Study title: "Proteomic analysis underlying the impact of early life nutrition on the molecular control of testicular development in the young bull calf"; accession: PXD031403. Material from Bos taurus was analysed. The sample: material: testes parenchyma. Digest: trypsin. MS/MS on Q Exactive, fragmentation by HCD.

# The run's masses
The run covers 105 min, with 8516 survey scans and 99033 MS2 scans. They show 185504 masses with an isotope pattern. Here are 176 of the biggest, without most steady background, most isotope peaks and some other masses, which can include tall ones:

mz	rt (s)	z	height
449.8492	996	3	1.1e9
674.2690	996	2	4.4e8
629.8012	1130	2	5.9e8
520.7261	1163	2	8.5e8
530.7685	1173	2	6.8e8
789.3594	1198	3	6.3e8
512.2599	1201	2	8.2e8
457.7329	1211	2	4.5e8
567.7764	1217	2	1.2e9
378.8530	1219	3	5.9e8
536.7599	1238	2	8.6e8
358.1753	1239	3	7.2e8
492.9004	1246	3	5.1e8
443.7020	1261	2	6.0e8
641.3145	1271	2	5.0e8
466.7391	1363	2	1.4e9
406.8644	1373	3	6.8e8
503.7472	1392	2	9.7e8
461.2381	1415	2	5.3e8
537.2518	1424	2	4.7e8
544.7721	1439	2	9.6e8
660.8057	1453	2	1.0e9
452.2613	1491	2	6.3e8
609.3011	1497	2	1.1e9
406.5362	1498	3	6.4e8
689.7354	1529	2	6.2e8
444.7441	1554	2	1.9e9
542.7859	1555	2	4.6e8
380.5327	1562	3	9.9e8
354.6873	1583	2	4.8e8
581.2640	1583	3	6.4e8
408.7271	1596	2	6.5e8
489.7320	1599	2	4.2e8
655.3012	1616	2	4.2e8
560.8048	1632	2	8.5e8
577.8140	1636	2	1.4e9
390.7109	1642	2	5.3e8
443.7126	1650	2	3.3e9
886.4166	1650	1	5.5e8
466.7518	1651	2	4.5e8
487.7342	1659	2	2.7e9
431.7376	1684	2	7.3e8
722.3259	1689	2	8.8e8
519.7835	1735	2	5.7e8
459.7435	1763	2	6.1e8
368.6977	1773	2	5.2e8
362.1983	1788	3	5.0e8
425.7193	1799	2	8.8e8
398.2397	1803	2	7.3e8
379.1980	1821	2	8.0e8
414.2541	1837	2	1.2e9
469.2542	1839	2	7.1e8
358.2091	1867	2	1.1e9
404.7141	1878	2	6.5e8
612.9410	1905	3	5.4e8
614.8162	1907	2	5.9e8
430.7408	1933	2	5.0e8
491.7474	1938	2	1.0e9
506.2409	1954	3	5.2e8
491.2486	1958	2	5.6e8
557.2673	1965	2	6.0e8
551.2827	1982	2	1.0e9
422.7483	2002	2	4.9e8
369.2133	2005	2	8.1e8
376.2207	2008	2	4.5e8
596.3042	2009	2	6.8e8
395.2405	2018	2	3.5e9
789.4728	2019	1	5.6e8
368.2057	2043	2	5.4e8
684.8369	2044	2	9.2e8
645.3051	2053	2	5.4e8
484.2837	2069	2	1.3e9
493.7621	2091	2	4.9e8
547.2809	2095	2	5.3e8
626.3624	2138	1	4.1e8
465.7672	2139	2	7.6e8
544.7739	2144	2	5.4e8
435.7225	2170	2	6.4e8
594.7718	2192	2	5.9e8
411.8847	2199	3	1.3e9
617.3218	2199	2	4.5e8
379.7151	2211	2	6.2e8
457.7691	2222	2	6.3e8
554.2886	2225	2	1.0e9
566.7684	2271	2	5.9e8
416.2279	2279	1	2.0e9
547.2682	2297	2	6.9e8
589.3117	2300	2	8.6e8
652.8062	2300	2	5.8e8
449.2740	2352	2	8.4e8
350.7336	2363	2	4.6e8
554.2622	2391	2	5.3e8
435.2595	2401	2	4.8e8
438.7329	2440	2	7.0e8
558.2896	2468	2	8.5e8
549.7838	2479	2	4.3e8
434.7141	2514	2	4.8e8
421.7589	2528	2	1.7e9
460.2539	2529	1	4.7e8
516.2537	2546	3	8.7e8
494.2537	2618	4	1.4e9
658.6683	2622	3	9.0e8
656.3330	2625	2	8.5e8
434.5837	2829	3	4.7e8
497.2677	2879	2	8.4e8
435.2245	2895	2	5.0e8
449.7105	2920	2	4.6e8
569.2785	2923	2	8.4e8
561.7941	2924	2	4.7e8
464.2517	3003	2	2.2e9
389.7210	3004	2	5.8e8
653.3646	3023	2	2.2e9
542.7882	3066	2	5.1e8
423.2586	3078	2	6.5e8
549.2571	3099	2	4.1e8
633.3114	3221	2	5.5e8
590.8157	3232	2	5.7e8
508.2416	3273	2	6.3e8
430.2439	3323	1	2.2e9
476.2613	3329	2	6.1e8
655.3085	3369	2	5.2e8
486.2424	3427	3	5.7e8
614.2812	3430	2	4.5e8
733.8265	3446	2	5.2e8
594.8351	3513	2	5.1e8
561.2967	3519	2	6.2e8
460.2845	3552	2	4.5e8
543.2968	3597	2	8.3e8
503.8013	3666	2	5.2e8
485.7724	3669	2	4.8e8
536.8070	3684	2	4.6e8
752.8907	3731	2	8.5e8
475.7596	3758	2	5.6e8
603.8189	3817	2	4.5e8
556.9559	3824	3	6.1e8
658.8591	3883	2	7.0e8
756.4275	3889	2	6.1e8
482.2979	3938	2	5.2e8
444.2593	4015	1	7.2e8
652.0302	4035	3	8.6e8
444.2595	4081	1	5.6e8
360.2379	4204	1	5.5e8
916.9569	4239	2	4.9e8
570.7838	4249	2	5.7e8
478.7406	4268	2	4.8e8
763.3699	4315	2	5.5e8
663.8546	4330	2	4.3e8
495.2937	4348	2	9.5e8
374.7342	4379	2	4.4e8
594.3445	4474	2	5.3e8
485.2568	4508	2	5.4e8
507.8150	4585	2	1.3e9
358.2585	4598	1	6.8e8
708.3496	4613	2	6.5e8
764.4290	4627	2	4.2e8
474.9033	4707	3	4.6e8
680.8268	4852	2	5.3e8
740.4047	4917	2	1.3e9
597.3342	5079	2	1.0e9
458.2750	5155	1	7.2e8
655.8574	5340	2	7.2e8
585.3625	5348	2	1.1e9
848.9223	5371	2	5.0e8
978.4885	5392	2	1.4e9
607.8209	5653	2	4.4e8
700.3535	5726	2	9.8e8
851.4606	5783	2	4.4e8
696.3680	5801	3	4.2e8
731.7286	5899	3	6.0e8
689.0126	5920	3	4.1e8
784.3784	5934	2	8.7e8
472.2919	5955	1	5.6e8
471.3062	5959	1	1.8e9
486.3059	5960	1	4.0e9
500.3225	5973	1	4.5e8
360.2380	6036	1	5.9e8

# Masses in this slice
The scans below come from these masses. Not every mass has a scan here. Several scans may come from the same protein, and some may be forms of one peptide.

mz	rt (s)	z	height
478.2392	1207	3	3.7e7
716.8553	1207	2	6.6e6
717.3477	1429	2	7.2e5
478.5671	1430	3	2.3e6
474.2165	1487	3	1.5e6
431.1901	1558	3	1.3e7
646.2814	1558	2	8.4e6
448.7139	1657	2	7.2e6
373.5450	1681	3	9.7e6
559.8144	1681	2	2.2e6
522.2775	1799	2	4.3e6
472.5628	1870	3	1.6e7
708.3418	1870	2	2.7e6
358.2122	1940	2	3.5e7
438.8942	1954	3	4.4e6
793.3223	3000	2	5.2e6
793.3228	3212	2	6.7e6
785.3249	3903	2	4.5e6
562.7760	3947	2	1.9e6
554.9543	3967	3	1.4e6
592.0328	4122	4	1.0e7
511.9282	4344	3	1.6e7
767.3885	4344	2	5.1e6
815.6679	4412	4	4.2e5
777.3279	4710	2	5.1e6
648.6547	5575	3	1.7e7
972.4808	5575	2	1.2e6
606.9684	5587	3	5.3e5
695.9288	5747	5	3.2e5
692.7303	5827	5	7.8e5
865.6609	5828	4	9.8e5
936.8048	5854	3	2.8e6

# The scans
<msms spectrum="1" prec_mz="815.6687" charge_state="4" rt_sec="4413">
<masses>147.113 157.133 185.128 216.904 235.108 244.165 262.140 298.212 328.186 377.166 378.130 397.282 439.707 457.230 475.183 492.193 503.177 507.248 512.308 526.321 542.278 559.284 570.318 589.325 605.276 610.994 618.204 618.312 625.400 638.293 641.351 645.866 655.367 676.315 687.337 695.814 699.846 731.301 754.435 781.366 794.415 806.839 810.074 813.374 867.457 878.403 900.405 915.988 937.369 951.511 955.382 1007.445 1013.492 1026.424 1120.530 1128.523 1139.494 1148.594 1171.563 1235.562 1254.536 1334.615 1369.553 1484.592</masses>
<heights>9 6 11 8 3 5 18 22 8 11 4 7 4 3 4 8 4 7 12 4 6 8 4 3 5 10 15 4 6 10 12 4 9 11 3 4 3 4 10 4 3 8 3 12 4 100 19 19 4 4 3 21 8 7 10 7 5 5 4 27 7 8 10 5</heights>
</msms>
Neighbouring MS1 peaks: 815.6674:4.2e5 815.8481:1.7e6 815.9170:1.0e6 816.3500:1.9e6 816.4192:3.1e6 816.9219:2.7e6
Matched peaks:
  147.113 y(1) +K
  244.165 y(2) +P
  867.457 y(18)^2
  915.988 y(19)^2 +P
  610.994 y(19)^3
  951.511 y(20)^2 +A
First choice: GTLQEVAVSSGEAEAPGADAGAAEAPREPLALPK, probability 60%
Likely also present: AILVDLEPGTM[+15.9949]DSVR, 2+, precursor 816.42. Ions: b(2) 185.128, b(3) 298.212, b(4) 397.282, b(5) 512.308, b(7) 754.435, y(8) 878.403, y(9) 1007.445, y(10) 1120.530, y(11) 1235.562, y(12) 1334.615

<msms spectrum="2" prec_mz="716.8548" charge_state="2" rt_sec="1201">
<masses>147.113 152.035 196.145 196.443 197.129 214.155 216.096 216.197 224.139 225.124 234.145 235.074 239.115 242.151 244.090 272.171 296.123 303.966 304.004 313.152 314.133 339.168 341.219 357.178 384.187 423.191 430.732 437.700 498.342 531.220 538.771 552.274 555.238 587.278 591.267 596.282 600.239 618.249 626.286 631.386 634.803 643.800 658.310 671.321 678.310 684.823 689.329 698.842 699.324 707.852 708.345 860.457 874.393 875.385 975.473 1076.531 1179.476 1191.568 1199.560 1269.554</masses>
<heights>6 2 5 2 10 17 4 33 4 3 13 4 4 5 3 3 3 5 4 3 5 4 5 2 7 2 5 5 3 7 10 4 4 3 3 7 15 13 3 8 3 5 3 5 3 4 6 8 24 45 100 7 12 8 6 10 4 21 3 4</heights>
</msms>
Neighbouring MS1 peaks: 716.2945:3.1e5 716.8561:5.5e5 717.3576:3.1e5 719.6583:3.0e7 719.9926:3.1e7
Matched peaks:
  147.113 y(1) +K
  234.145 y(2) +S
  631.386 y(5) +RQL
  860.457 y(7) +ND
  430.732 y(7)^2
  975.473 y(8) +D
  1076.531 y(9) +T
  538.771 y(9)^2
  1191.568 y(10) +D
  596.282 y(10)^2
  242.151 b(2) +QI
  357.178 b(3) +D
  1199.560 b(10)
  643.800 b(11)^2 +S
  587.278 y(10)-H2O^2
  224.139 b(2)-H2O
  225.124 b(2)-NH3
  339.168 b(3)-H2O
  555.238 b(5)-H2O
  1269.554 b(11)-NH3
  634.803 b(11)-H2O^2
  214.155 a(2)
  707.852 p-H2O^2
  708.345 p-NH3^2
First choice: QIDTDNDRQLSK, probability 99%

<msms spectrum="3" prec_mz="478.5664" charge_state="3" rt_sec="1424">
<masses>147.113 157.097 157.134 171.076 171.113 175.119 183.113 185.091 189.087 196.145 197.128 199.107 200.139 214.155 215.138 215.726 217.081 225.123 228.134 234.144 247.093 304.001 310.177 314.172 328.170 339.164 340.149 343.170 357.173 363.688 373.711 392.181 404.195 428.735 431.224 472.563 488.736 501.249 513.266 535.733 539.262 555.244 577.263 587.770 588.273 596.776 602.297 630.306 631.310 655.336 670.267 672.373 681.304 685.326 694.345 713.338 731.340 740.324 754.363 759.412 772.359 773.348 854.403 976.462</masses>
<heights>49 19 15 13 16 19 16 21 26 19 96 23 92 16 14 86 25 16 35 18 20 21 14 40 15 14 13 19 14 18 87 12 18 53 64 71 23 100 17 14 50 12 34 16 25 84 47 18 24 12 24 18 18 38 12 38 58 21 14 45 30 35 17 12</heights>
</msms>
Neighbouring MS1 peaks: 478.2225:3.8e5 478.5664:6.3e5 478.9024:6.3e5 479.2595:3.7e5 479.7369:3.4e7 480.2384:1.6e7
Relative to scan 2, this peptide measures about 0.98 Da heavier. The peaks in common include scan 2's b(3), y(1) and y(2). Moved by the same mass, divided by the ion's charge: that scan's y(7)^2 to 431.224, y(8) to 976.462, y(9)^2 to 539.262, y(10)^2 to 596.776.
Matched peaks:
  147.113 y(1) +K
  234.144 y(2) +S
  373.711 y(6)^2
  431.224 y(7)^2 +N[+0.9840]
  976.462 y(8) +D
  488.736 y(8)^2
  539.262 y(9)^2 +T
  596.776 y(10)^2 +D
  357.173 b(3) +QID
  587.770 y(10)-H2O^2
  225.123 b(2)-NH3
  339.164 b(3)-H2O
  340.149 b(3)-NH3
  555.244 b(5)-H2O
  670.267 b(6)-H2O
  214.155 a(2)
  472.563 p-H2O^3
First choice: QIDTDN[+0.9840]DRQLSK, probability 95%; or QIDTDNDRQ[+0.9840]LSK, probability 5%
The peaks do not settle the modification site.

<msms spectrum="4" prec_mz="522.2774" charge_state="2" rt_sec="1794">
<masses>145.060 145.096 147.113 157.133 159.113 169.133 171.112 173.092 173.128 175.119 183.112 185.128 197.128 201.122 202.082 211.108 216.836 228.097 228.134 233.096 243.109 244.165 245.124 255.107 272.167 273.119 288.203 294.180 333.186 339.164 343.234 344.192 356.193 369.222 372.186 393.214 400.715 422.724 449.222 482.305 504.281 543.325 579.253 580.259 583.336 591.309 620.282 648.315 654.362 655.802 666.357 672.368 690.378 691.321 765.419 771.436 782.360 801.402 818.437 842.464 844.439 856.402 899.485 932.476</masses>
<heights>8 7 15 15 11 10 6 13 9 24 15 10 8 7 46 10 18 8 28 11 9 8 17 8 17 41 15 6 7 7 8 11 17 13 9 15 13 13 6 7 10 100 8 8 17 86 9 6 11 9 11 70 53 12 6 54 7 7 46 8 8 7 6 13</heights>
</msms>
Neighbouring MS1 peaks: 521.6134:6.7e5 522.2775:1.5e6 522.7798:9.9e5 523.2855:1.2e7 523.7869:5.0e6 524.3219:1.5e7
Matched peaks:
  175.119 y(1) +R
  333.186 y(3) +GT
  543.325 y(5) +PL
  272.167 y(5)^2
  672.368 y(6) +E
  771.436 y(7) +V
  842.464 y(8) +A
  899.485 y(9) +G
  145.060 b(2) +SG
  202.082 b(3) +G
  273.119 b(4) +A
  372.186 b(5) +V
  654.362 y(6)-H2O
  255.107 b(4)-H2O
  245.124 a(4)
  344.192 a(5)
  228.134 internal GAV
First choice: SGGAVEPLGTR, probability 99%

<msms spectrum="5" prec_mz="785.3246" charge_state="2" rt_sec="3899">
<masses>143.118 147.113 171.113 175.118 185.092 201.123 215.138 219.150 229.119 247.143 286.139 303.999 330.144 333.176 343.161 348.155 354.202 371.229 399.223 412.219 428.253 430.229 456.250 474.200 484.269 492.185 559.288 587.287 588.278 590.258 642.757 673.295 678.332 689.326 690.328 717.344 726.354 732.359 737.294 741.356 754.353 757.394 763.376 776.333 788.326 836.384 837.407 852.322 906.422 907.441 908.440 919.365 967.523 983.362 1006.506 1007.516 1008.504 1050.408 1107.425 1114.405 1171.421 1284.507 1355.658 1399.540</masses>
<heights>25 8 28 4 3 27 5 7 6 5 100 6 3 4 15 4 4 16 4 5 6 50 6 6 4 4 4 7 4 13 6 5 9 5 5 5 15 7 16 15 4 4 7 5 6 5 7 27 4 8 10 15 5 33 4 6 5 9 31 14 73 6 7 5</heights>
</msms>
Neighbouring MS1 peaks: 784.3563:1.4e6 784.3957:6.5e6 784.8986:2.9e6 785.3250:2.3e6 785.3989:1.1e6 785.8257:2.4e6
Matched peaks:
  147.113 y(1) +K
  333.176 y(3) +GE
  430.229 y(4) +P
  590.258 y(5) +C[+57.0215]
  737.294 y(6) +M[+15.9949]
  852.322 y(7) +D
  983.362 y(8) +M
  492.185 y(8)^2
  1114.405 y(9) +M
  1171.421 y(10) +G
  1284.507 y(11) +I
  642.757 y(11)^2
  1399.540 y(12) +D
  171.113 b(2) +GL
  286.139 b(3) +D
  399.223 b(4) +I
  456.250 b(5) +G
  587.287 b(6) +M
  412.219 y(4)-H2O
  673.295 y(6)-CH4SO
  788.326 y(7)-CH4SO
  919.365 y(8)-CH4SO
  1050.408 y(9)-CH4SO
  1107.425 y(10)-CH4SO
  143.118 a(2)
  371.229 a(4)
  428.253 a(5)
  559.288 a(6)
  201.123 internal LD-CO
  229.119 internal LD
First choice: GLDIGMMDM[+15.9949]C[+57.0215]PGEK, probability 99%

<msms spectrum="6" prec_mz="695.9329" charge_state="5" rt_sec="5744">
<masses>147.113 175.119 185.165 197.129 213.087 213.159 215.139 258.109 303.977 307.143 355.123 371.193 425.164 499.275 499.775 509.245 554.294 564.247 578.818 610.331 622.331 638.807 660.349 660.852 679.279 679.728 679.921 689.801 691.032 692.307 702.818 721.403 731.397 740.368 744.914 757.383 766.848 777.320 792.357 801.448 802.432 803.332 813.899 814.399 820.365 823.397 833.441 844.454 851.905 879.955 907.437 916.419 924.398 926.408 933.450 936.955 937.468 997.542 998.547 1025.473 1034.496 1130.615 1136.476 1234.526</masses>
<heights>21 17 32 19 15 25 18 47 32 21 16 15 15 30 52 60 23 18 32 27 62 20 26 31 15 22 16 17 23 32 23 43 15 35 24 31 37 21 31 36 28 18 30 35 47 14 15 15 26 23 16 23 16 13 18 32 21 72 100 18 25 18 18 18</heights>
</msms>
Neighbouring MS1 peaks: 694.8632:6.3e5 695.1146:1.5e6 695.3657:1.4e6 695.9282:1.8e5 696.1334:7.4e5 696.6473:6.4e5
Matched peaks:
  175.119 y(1) +R
  757.383 y(6)
  578.818 y(10)^2
  660.349 y(11)^2 +Y
  740.368 y(12)^2 +C[+57.0215]
  813.899 y(13)^2 +F
  702.818 b(12)^2
  766.848 b(13)^2 +Q
  823.397 b(14)^2 +I
  851.905 b(15)^2 +G
  916.419 b(16)-H2O^2
  660.852 y(11)^2 isotope
  814.399 y(13)^2 isotope
First choice: EGSSHNWQHIIDQIGM[+15.9949]FC[+57.0215]YTGLKPEQVER, probability 90%
Likely also present: C[+57.0215]FIEEIPDETMVIGNYR, 3+, precursor 695.99. Ions: y(4) 509.245, y(5) 622.331, b(5) 679.279, y(6) 721.403, b(6) 792.357, b(10) 1234.526

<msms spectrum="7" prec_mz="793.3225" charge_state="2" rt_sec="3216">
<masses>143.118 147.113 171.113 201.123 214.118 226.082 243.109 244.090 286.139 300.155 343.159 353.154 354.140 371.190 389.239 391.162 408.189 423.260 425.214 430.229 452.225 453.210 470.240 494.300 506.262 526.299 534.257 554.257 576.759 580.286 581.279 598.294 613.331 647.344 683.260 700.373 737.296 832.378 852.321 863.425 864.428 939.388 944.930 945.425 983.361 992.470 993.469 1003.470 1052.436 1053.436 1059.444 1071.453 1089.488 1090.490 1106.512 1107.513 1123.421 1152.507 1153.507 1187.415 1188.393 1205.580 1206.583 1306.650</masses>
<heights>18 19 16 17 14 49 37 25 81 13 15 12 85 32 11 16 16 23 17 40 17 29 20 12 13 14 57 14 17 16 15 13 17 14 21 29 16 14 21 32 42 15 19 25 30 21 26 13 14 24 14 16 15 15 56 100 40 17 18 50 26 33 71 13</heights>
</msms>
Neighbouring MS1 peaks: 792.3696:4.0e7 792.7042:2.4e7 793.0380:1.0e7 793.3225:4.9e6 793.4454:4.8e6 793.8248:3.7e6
Compared with scan 5, the neutral mass is about 16.00 Da heavier. Shared peaks include scan 5's b(2), b(3), y(1), y(4), y(6), y(7) and y(8). Moved by the same mass: that scan's y(10) to 1187.415.
Matched peaks:
  147.113 y(1) +K
  430.229 y(4) +PGE
  737.296 y(6) +M[+15.9949]C[+57.0215]
  852.321 y(7) +D
  983.361 y(8) +M
  1187.415 y(10) +GM[+15.9949]
  171.113 b(2) +GL
  286.139 b(3) +D
  1123.421 y(10)-CH4SO
  143.118 a(2)
First choice: GLDIGM[+15.9949]MDM[+15.9949]C[+57.0215]PGEK, probability 95%
Likely also present: QNQVQDNENVVNEYSSHLEK, 3+, precursor 792.04. Ions: b(2) 243.109, y(3) 389.239, y(4) 526.299, b(5) 598.294, y(5) 613.331, y(7) 863.425, y(8) 992.470, y(9) 1106.512, y(10) 1205.580

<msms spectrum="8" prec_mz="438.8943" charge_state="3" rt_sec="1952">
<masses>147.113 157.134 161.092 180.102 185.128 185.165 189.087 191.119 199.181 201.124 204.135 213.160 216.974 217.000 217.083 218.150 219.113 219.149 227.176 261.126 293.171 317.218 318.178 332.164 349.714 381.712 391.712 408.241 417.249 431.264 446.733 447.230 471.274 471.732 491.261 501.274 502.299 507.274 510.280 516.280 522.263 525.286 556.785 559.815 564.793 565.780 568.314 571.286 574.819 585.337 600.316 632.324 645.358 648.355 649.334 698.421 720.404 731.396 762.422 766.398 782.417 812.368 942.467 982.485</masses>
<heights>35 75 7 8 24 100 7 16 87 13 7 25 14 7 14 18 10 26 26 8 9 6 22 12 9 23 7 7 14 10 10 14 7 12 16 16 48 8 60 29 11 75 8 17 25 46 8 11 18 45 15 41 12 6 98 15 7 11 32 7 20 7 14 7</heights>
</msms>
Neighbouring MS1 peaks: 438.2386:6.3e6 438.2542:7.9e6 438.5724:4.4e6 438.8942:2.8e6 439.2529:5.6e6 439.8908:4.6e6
Matched peaks:
  501.274 y(4)
  522.263 y(9)^2
  565.780 y(10)^2 +S
  185.128 b(2) +AI
  942.467 b(9)
  556.785 y(10)-H2O^2
  157.134 a(2)
First choice: AISGLEQDQPTR, probability 85%

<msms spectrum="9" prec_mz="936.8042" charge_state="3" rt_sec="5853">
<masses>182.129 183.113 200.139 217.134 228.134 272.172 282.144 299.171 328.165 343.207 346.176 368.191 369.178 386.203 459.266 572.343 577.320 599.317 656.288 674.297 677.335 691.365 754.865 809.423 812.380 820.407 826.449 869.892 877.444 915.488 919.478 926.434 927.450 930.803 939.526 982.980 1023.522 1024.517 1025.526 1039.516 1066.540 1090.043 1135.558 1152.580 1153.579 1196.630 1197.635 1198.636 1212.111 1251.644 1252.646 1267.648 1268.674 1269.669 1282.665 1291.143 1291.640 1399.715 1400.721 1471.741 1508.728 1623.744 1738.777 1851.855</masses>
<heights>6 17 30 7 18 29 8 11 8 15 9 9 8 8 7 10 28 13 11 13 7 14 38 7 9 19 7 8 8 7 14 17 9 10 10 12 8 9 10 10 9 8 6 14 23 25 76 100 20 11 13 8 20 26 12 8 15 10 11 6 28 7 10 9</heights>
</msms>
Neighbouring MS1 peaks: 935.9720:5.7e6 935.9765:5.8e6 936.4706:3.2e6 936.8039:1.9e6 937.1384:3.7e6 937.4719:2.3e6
Matched peaks:
  272.172 y(2) +PR
  343.207 y(3) +A
  577.320 y(5) +PH
  691.365 y(6) +N
  820.407 y(7) +E
  919.478 y(8) +V
  1066.540 y(9) +F
  1153.579 y(10) +S
  1508.728 y(14)
  754.865 y(14)^2
  1623.744 y(15) +D
  812.380 y(15)^2
  1738.777 y(16) +D
  869.892 y(16)^2
  1851.855 y(17) +I
  926.434 y(17)^2
  982.980 y(18)^2 +I
  1039.516 y(19)^2 +L
  1090.043 y(20)^2 +T
  1212.111 y(22)^2 +PF
  1291.143 y(24)^2 +AS
  228.134 b(2) +QV
  299.171 b(3) +A
  386.203 b(4) +S
  1135.558 y(10)-H2O
  282.144 b(3)-NH3
  368.191 b(4)-H2O
  369.178 b(4)-NH3
  826.449 b(8)-H2O
  939.526 b(9)-H2O
  1282.665 b(12)-H2O
  200.139 a(2)
  930.803 p-H2O^3
  328.165 internal PFT-H2O
  346.176 internal PFT
  572.343 internal PFTLI
  1291.640 y(24)^2 isotope
First choice: QVASPFTLIIDDPSGNSFVENPHAPR, probability 99%

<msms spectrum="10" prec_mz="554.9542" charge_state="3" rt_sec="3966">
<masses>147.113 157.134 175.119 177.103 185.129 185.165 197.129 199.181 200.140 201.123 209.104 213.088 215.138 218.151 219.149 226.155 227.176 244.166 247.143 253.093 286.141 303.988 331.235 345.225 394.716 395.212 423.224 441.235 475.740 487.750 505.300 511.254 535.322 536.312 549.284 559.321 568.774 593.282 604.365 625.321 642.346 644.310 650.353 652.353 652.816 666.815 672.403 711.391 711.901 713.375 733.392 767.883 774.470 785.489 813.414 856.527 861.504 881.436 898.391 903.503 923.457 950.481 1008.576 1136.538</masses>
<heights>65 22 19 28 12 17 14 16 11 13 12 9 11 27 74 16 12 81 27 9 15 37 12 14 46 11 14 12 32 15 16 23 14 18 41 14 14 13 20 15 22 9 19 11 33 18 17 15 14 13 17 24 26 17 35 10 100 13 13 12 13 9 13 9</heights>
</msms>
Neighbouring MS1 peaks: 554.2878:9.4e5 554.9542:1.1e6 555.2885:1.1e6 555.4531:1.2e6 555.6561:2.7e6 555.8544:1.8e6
Matched peaks:
  147.113 y(1) +K
  218.151 y(2) +A
  331.235 y(3) +L
  535.322 y(5) +GF
  650.353 y(6) +D
  813.414 y(7) +Y
  950.481 y(8) +H
  475.740 y(8)^2
  511.254 y(9)^2 +A
  1136.538 y(10) +N[+0.9840]
  568.774 y(10)^2
  625.321 y(11)^2 +L
  767.883 y(14)^2 +GDL
  642.346 b(6)
  713.375 b(7) +A
  593.282 b(11)^2
  666.815 b(12)^2 +F
  200.140 y(2)-H2O
  201.123 y(2)-NH3
  549.284 p-NH3^3
  286.141 internal GDL
First choice: KGDLLN[+0.9840]AHYDGFLAK, probability 99%

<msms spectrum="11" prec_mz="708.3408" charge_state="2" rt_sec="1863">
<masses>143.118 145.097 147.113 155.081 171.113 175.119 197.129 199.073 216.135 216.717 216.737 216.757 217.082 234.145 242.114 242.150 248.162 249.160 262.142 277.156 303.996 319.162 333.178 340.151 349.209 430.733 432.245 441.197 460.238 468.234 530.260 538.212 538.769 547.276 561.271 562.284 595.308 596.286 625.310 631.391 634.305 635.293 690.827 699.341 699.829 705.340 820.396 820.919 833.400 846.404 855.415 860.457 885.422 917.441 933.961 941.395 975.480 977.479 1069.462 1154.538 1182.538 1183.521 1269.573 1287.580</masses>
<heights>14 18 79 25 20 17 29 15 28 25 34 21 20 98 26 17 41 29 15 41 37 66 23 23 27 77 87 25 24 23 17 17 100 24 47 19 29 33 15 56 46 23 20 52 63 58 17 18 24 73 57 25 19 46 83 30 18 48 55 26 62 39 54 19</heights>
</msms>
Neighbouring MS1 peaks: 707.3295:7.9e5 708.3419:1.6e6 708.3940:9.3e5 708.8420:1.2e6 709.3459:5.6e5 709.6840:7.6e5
Against scan 2, the neutral mass is about 17.03 Da lighter. The peaks in common include scan 2's y(1), y(2), y(5), y(7), y(7)^2, y(8), y(9)^2 and y(10)^2. Moved by the same mass, divided by the ion's charge: scan 2's b(3) to 340.151, b(10) to 1182.538, b(11)^2 to 635.293.
Matched peaks:
  147.113 y(1) +K
  234.145 y(2) +S
  631.391 y(5) +RQL
  860.457 y(7) +ND
  430.733 y(7)^2
  975.480 y(8) +D
  538.769 y(9)^2 +T
  596.286 y(10)^2 +D
  340.151 b(3) +[-17.0265]-QID
  441.197 b(4) +T
  941.395 b(8)
  1069.462 b(9) +Q
  1182.538 b(10) +L
  1269.573 b(11) +S
  635.293 b(11)^2
  216.135 y(2)-H2O
  530.260 y(9)-NH3^2
  538.212 b(5)-H2O
  197.129 a(2)
  1154.538 a(10)
  699.341 p-H2O^2
  699.829 p-NH3^2
  199.073 internal DT-H2O
  217.082 internal DT
  242.150 internal QL
First choice: [-17.0265]-QIDTDNDRQLSK, probability 99%

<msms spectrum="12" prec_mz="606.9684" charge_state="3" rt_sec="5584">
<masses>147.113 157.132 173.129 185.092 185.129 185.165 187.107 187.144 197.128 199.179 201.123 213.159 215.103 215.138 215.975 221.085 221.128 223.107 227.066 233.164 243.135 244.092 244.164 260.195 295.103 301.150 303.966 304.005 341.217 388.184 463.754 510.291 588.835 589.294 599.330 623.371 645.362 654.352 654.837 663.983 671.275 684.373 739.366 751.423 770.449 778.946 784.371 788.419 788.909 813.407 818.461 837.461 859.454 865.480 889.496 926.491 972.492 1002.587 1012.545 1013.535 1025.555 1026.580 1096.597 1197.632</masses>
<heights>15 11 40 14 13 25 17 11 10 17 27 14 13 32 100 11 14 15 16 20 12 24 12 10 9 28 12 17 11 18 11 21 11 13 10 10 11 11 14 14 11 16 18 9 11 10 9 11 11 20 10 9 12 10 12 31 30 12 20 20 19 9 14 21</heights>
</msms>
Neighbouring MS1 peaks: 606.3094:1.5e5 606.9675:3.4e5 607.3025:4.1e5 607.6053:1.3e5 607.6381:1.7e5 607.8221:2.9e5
Matched peaks:
  147.113 y(1) +K
  684.373 y(5)
  813.407 y(6) +E
  926.491 y(7) +L
  463.754 y(7)^2
  1025.555 y(8) +V
  1096.597 y(9) +A
  1197.632 y(10) +T
  599.330 y(10)^2
  788.419 y(13)^2 +SYQ
  244.092 b(2) +DQ
  654.352 y(11)-H2O^2
  654.837 y(11)-NH3^2
  227.066 b(2)-NH3
  301.150 internal QTA
First choice: DQSYQTAVLEDFFKK, probability 99%

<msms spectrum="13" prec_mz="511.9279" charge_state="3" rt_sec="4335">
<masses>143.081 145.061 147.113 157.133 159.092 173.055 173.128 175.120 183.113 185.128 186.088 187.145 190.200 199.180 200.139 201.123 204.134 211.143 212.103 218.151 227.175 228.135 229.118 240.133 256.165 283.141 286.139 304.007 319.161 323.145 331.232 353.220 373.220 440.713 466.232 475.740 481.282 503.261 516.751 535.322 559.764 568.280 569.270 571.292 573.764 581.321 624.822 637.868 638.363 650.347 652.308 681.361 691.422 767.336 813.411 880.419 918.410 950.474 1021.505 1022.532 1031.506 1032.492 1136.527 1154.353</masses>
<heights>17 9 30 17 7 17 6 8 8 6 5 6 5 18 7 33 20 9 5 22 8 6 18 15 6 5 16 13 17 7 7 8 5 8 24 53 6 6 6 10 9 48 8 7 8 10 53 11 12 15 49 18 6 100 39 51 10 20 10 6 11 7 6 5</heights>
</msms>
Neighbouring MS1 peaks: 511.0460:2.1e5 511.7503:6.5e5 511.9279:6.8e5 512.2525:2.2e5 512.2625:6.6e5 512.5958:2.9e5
Compared with scan 10, this peptide measures about 129.08 Da lighter. Shared peaks include scan 10's y(1), y(2), y(3), y(5), y(6), y(7), y(8) and y(8)^2.
Matched peaks:
  147.113 y(1) +K
  218.151 y(2) +A
  331.232 y(3) +L
  535.322 y(5) +GF
  650.347 y(6) +D
  813.411 y(7) +Y
  950.474 y(8) +H
  475.740 y(8)^2
  1021.505 y(9) +A
  568.280 y(10)^2 +N
  624.822 y(11)^2 +L
  681.361 y(12)^2 +L
  173.055 b(2) +GD
  286.139 b(3) +L
  200.139 y(2)-H2O
  201.123 y(2)-NH3
  559.764 y(10)-NH3^2
  145.061 a(2)
  157.133 internal LA-CO
  185.128 internal LA
  186.088 internal NA
  199.180 internal LL-CO
  227.175 internal LL
  228.135 internal LN
  229.118 internal DL
  323.145 internal NAH
First choice: GDLLNAHYDGFLAK, probability 99%
Likely also present: AAIDWFDGK, 2+, precursor 511.75. Ions: b(2) 143.081, y(2) 204.134, b(3) 256.165, y(3) 319.161, y(5) 652.308, y(6) 767.336, y(7) 880.419

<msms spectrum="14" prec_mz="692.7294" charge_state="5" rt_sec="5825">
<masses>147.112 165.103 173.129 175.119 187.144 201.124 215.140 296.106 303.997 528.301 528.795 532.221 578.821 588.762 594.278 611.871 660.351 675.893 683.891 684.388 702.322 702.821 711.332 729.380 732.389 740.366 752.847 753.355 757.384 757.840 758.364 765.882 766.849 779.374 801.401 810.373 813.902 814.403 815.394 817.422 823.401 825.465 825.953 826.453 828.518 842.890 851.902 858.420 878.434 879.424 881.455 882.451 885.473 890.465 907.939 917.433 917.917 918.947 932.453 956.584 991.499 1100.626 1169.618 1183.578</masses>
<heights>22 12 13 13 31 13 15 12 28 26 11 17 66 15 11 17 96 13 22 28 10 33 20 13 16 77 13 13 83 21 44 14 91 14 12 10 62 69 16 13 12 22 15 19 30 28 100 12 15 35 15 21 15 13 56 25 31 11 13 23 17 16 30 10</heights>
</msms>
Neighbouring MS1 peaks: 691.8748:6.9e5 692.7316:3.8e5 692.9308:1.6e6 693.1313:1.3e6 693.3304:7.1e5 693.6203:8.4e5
Against scan 6, this peptide measures about 16.02 Da lighter. Shared peaks include scan 6's b(13)^2, b(15)^2, y(1), y(6), y(10)^2, y(11)^2, y(12)^2 and y(13)^2.
Matched peaks:
  175.119 y(1) +R
  757.384 y(6)
  885.473 y(7) +K
  528.301 y(9)^2 +GL
  578.821 y(10)^2 +T
  660.351 y(11)^2 +Y
  740.366 y(12)^2 +C[+57.0215]
  813.902 y(13)^2 +F
  879.424 y(14)^2 +M
  907.939 y(15)^2 +G
  532.221 b(9)^2
  588.762 b(10)^2 +I
  702.821 b(12)^2 +ID
  766.849 b(13)^2 +Q
  851.902 b(15)^2 +IG
  917.433 b(16)^2 +M
  757.840 b(13)-H2O^2
  842.890 b(15)-H2O^2
  814.403 y(13)^2 isotope
First choice: EGSSHNWQHIIDQIGMFC[+57.0215]YTGLKPEQVER, probability 99%

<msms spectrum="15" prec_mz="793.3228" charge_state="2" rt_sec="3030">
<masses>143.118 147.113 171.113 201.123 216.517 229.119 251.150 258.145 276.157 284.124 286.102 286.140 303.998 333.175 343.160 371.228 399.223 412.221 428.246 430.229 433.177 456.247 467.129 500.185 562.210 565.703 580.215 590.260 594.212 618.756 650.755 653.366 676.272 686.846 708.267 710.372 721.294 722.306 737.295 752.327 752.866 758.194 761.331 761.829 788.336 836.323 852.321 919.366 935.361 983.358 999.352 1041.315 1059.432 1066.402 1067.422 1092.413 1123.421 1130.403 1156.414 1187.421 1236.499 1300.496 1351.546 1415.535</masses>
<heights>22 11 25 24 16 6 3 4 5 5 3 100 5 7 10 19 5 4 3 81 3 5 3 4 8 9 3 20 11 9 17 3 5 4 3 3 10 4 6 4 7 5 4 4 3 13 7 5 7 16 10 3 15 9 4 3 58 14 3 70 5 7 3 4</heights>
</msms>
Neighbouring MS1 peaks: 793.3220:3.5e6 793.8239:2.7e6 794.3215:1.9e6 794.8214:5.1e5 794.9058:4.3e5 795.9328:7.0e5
Matched peaks:
  147.113 y(1) +K
  276.157 y(2) +E
  333.175 y(3) +G
  430.229 y(4) +P
  590.260 y(5) +C[+57.0215]
  721.294 y(6) +M
  836.323 y(7) +D
  983.358 y(8) +M[+15.9949]
  1130.403 y(9) +M[+15.9949]
  565.703 y(9)^2
  1187.421 y(10) +G
  594.212 y(10)^2
  1300.496 y(11) +I
  650.755 y(11)^2
  1415.535 y(12) +D
  708.267 y(12)^2
  171.113 b(2) +GL
  286.140 b(3) +D
  399.223 b(4) +I
  456.247 b(5) +G
  1156.414 b(10)
  412.221 y(4)-H2O
  919.366 y(8)-CH4SO
  1066.402 y(9)-CH4SO
  1123.421 y(10)-CH4SO
  562.210 y(10)-CH4SO^2
  1236.499 y(11)-CH4SO
  618.756 y(11)-CH4SO^2
  676.272 y(12)-CH4SO^2
  1092.413 b(10)-CH4SO
  143.118 a(2)
  258.145 a(3)
  371.228 a(4)
  201.123 internal LD-CO
  229.119 internal LD
  284.124 internal PGE
  433.177 internal DIGM[+15.9949]
  467.129 internal GM[+15.9949]M[+15.9949]D
First choice: GLDIGM[+15.9949]M[+15.9949]DMC[+57.0215]PGEK, probability 35%; or GLDIGMM[+15.9949]DM[+15.9949]C[+57.0215]PGEK, probability 35%; or GLDIGM[+15.9949]MDM[+15.9949]C[+57.0215]PGEK, probability 30%
The peaks do not settle the modification site.

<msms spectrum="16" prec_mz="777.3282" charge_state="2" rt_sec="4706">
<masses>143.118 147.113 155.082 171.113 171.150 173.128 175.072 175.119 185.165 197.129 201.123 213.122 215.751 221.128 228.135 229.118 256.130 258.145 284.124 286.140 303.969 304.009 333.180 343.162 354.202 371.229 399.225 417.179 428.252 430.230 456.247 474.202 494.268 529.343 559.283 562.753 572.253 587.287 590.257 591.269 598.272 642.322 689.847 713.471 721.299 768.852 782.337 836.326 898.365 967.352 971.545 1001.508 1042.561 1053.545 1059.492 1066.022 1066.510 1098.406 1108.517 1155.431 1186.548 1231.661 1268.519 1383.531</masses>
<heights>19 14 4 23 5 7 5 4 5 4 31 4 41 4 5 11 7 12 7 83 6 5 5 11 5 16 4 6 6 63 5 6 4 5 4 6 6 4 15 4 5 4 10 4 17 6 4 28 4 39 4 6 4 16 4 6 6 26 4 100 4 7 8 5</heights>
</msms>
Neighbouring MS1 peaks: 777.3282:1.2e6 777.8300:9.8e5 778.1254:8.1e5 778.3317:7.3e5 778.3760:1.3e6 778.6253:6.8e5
Compared with scan 5, the neutral mass is about 15.99 Da lighter. The peaks in common include that scan's b(3), b(4), b(5), b(6), y(1), y(3), y(4) and y(5). Shifted by that mass: that scan's y(6) to 721.299, y(7) to 836.326, y(8) to 967.352, y(9) to 1098.406, y(10) to 1155.431.
Matched peaks:
  147.113 y(1) +K
  333.180 y(3) +GE
  430.230 y(4) +P
  590.257 y(5) +C[+57.0215]
  721.299 y(6) +M
  836.326 y(7) +D
  967.352 y(8) +M
  1098.406 y(9) +M
  1155.431 y(10) +G
  1268.519 y(11) +I
  1383.531 y(12) +D
  171.113 b(2) +GL
  286.140 b(3) +D
  399.225 b(4) +I
  456.247 b(5) +G
  587.287 b(6) +M
  572.253 y(5)-H2O
  143.118 a(2)
  258.145 a(3)
  371.229 a(4)
  428.252 a(5)
  155.082 internal PG
  201.123 internal LD-CO
  229.118 internal LD
  284.124 internal PGE
  417.179 internal DIGM
First choice: GLDIGMMDMC[+57.0215]PGEK, probability 99%

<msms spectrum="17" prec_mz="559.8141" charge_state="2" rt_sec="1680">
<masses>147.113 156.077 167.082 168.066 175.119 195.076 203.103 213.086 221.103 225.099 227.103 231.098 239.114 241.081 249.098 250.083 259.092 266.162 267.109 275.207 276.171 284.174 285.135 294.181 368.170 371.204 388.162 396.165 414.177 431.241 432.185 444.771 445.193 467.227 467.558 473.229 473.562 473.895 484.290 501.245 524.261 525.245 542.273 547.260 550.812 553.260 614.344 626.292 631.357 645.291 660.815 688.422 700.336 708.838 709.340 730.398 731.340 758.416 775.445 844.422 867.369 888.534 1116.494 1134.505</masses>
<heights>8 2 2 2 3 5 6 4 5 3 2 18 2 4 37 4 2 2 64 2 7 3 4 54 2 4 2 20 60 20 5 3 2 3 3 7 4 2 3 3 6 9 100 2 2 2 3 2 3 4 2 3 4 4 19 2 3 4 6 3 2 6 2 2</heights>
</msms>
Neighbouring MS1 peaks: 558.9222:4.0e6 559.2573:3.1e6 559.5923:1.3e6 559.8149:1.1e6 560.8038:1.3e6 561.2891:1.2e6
Matched peaks:
  147.113 y(1) +K
  275.207 y(2) +K
  688.422 y(5) +HYL
  775.445 y(6) +S
  888.534 y(7) +I
  444.771 y(7)^2
  231.098 b(2) +TE
  731.340 b(6)
  844.422 b(7) +L
  758.416 y(6)-NH3
  213.086 b(2)-H2O
  203.103 a(2)
  550.812 p-H2O^2
First choice: TEISHYLKK, probability 90%

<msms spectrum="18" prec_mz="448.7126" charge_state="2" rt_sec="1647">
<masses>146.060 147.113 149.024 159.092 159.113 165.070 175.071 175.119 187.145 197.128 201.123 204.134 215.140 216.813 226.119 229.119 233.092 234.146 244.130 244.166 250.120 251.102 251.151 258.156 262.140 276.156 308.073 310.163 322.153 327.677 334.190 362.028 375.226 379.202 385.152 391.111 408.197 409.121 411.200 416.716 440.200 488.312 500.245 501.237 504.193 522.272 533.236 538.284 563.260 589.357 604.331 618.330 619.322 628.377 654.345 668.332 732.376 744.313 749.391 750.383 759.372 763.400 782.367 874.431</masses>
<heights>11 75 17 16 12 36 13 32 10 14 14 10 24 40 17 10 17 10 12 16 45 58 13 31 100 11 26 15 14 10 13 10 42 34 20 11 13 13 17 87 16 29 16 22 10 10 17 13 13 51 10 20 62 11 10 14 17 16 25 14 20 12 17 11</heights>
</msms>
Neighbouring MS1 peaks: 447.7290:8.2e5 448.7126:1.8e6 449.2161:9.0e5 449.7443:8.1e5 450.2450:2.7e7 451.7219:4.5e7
Matched peaks:
  147.113 y(1) +K
  262.140 y(2) +D
  375.226 y(3) +I
  488.312 y(4) +L
  589.357 y(5) +T
  749.391 y(6) +C[+57.0215]
  308.073 b(2) +M[+15.9949]C[+57.0215]
  409.121 b(3) +T
  244.130 y(2)-H2O
  391.111 b(3)-H2O
  504.193 b(4)-H2O
  416.716 p-CH4SO^2
  440.200 p-NH3^2
First choice: M[+15.9949]C[+57.0215]TLIDK, probability 99%

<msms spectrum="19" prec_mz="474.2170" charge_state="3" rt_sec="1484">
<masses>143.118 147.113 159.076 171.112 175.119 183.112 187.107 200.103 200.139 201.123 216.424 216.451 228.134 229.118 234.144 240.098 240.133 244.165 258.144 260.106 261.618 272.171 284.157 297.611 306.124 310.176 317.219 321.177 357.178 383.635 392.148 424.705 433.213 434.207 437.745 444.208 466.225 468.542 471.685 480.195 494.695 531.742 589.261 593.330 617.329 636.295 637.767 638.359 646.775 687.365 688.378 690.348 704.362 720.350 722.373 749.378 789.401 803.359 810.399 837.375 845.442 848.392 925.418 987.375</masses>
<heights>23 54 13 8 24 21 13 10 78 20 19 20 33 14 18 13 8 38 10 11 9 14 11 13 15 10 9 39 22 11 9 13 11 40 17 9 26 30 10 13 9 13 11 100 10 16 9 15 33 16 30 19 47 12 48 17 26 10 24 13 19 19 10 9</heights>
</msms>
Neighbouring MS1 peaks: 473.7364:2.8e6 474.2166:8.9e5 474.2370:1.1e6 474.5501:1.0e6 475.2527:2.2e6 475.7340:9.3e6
Matched peaks:
  147.113 y(1) +K
  234.144 y(2) +S
  321.177 y(3) +S
  810.399 y(8)
  925.418 y(9) +D
  531.742 y(10)^2 +H
  589.261 y(11)^2 +D
  646.775 y(12)^2 +N[+0.9840]
  306.124 b(5)^2
  392.148 b(7)^2 +GD
  987.375 b(9) +GF
  637.767 b(12)^2 +ISS
  240.098 b(4)-NH3^2
  297.611 b(5)-NH3^2
  383.635 b(7)-NH3^2
  468.542 p-NH3^3
First choice: KN[+0.9840]DHDGDGFISSK, probability 99%

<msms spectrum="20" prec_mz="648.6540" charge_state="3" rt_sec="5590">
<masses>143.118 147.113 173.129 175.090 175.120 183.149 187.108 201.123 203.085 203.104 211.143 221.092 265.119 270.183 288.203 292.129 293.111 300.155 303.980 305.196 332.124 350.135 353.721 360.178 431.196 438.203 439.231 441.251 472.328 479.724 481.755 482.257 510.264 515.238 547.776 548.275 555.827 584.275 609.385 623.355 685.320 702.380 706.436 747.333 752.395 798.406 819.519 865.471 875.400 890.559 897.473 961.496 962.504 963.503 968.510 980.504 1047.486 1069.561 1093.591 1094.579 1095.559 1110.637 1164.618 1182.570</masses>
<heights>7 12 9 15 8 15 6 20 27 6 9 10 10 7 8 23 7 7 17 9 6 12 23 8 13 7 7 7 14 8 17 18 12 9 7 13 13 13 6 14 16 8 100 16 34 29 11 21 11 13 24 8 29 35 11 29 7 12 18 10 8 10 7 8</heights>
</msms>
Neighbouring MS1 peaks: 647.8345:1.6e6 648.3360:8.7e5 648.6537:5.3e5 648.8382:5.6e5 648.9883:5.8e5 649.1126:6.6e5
Matched peaks:
  147.113 y(1) +K
  441.251 y(3) +FF
  685.320 y(5) +ED
  798.406 y(6) +L
  897.473 y(7) +V
  968.510 y(8) +A
  1069.561 y(9) +T
  584.275 b(5)
  747.333 b(6) +Y
  875.400 b(7) +Q
  438.203 b(7)^2
  1047.486 b(9) +TA
  479.724 b(8)-H2O^2
  515.238 b(9)-H2O^2
First choice: PRDQSYQTAVLEDFFK, probability 99%

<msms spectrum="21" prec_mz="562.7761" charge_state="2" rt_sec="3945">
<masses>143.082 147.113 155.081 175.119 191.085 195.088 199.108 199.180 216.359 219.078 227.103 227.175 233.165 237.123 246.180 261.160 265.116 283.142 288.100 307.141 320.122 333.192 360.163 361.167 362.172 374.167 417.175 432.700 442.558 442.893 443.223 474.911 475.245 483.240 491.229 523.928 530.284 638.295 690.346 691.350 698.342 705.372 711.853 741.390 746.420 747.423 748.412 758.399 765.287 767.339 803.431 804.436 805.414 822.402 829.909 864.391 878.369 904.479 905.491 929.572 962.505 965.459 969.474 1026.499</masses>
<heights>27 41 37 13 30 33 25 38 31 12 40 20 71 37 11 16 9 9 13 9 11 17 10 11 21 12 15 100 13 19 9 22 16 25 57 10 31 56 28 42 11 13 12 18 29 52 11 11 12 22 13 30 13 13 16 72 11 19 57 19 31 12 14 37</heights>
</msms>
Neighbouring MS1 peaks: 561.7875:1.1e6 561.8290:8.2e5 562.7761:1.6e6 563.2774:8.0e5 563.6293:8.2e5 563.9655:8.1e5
Matched peaks:
  147.113 y(1) +K
  307.141 y(2) +C[+57.0215]
  491.229 y(4) +PS
  638.295 y(5) +F
  767.339 y(6) +E
  864.391 y(7) +P
  432.700 y(7)^2
  261.160 b(2) +FL
  233.165 a(2)
First choice: FLPEFPSC[+57.0215]K, probability 99%

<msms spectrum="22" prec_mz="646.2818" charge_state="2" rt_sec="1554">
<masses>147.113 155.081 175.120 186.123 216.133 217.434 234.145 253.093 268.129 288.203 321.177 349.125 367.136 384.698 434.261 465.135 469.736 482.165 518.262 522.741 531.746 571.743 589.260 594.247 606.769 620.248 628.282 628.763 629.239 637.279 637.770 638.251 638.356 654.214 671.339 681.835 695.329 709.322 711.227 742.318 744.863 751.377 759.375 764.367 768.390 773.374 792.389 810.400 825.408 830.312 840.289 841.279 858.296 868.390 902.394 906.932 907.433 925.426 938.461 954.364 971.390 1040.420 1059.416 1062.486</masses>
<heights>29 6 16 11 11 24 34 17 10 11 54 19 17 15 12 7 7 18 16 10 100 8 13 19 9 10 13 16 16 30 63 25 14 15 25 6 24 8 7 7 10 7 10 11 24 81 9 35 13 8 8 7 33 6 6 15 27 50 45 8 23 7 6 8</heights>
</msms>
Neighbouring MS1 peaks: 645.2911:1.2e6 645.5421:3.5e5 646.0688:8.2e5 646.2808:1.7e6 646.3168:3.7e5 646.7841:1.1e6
Against scan 19, the neutral mass is about 129.08 Da lighter. The peaks in common include scan 19's y(1), y(2), y(3), y(8), y(9), y(10)^2 and y(11)^2. Moved by the same mass: that scan's b(9) to 858.296 (b(8) here).
Matched peaks:
  147.113 y(1) +K
  234.145 y(2) +S
  321.177 y(3) +S
  434.261 y(4) +I
  638.356 y(6) +GF
  810.400 y(8) +GD
  925.426 y(9) +D
  1062.486 y(10) +H
  531.746 y(10)^2
  589.260 y(11)^2 +D
  367.136 b(3) +NDH
  482.165 b(4) +D
  654.214 b(6) +GD
  711.227 b(7) +G
  858.296 b(8) +F
  971.390 b(9) +I
  216.133 y(2)-H2O
  792.389 y(8)-H2O
  522.741 y(10)-H2O^2
  349.125 b(3)-H2O
  465.135 b(4)-NH3
  840.289 b(8)-H2O
  841.279 b(8)-NH3
  954.364 b(9)-NH3
  830.312 a(8)
  637.279 p-H2O^2
  637.770 p-NH3^2
  253.093 internal DH
First choice: NDHDGDGFISSK, probability 99%

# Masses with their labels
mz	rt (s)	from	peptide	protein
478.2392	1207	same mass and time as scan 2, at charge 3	QIDTDNDRQLSK	FKBP7
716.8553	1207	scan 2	QIDTDNDRQLSK	FKBP7
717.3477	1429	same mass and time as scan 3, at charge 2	QIDTDN[+0.9840]DRQLSK (site uncertain)	FKBP7
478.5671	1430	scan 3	QIDTDN[+0.9840]DRQLSK (site uncertain)	FKBP7
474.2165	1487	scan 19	KN[+0.9840]DHDGDGFISSK	FKBP7
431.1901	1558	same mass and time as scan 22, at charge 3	NDHDGDGFISSK	FKBP7
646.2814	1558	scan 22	NDHDGDGFISSK	FKBP7
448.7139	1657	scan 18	M[+15.9949]C[+57.0215]TLIDK	COPA
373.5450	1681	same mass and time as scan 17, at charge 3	TEISHYLKK	FKBP7
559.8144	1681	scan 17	TEISHYLKK	FKBP7
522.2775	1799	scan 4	SGGAVEPLGTR	ZNF259
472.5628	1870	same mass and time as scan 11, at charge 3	[-17.0265]-QIDTDNDRQLSK	FKBP7
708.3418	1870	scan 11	[-17.0265]-QIDTDNDRQLSK	FKBP7
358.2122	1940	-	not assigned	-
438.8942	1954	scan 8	AISGLEQDQPTR	ZNF259
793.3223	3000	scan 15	GLDIGM[+15.9949]M[+15.9949]DMC[+57.0215]PGEK (site uncertain)	FKBP7
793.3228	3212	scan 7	GLDIGM[+15.9949]MDM[+15.9949]C[+57.0215]PGEK	FKBP7
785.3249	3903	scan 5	GLDIGMMDM[+15.9949]C[+57.0215]PGEK	FKBP7
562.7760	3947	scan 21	FLPEFPSC[+57.0215]K	LRRC40
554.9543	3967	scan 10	KGDLLN[+0.9840]AHYDGFLAK	FKBP7
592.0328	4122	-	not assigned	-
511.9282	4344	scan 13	GDLLNAHYDGFLAK	FKBP7
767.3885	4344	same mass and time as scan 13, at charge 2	GDLLNAHYDGFLAK	FKBP7
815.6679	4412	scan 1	GTLQEVAVSSGEAEAPGADAGAAEAPREPLALPK (uncertain)	NUDCD3, if the peptide is right
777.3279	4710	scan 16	GLDIGMMDMC[+57.0215]PGEK	FKBP7
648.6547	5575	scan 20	PRDQSYQTAVLEDFFK	FKBP7
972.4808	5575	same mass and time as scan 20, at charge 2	PRDQSYQTAVLEDFFK	FKBP7
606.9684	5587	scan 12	DQSYQTAVLEDFFKK	FKBP7
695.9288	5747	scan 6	EGSSHNWQHIIDQIGM[+15.9949]FC[+57.0215]YTGLKPEQVER	GOT2
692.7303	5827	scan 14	EGSSHNWQHIIDQIGMFC[+57.0215]YTGLKPEQVER	GOT2
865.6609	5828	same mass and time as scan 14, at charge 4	EGSSHNWQHIIDQIGMFC[+57.0215]YTGLKPEQVER	GOT2
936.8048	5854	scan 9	QVASPFTLIIDDPSGNSFVENPHAPR	ZNF259

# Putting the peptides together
- Scans 2, 3, 5, 7, 10, 11, 12, 13, 15, 16, 17, 19, 20 and 22: 9 peptides of peptidylprolyl isomerase (FKBP7, F6RD06). These scans cover residues 52-66, 95-108, 156-176 and 184-212 of its 222 residues.
- Scans 4, 8 and 9: 3 peptides of Zinc finger protein ZPR1 (ZNF259, Q2TBX0). These scans cover residues 153-164, 187-212 and 300-310 of its 459 residues.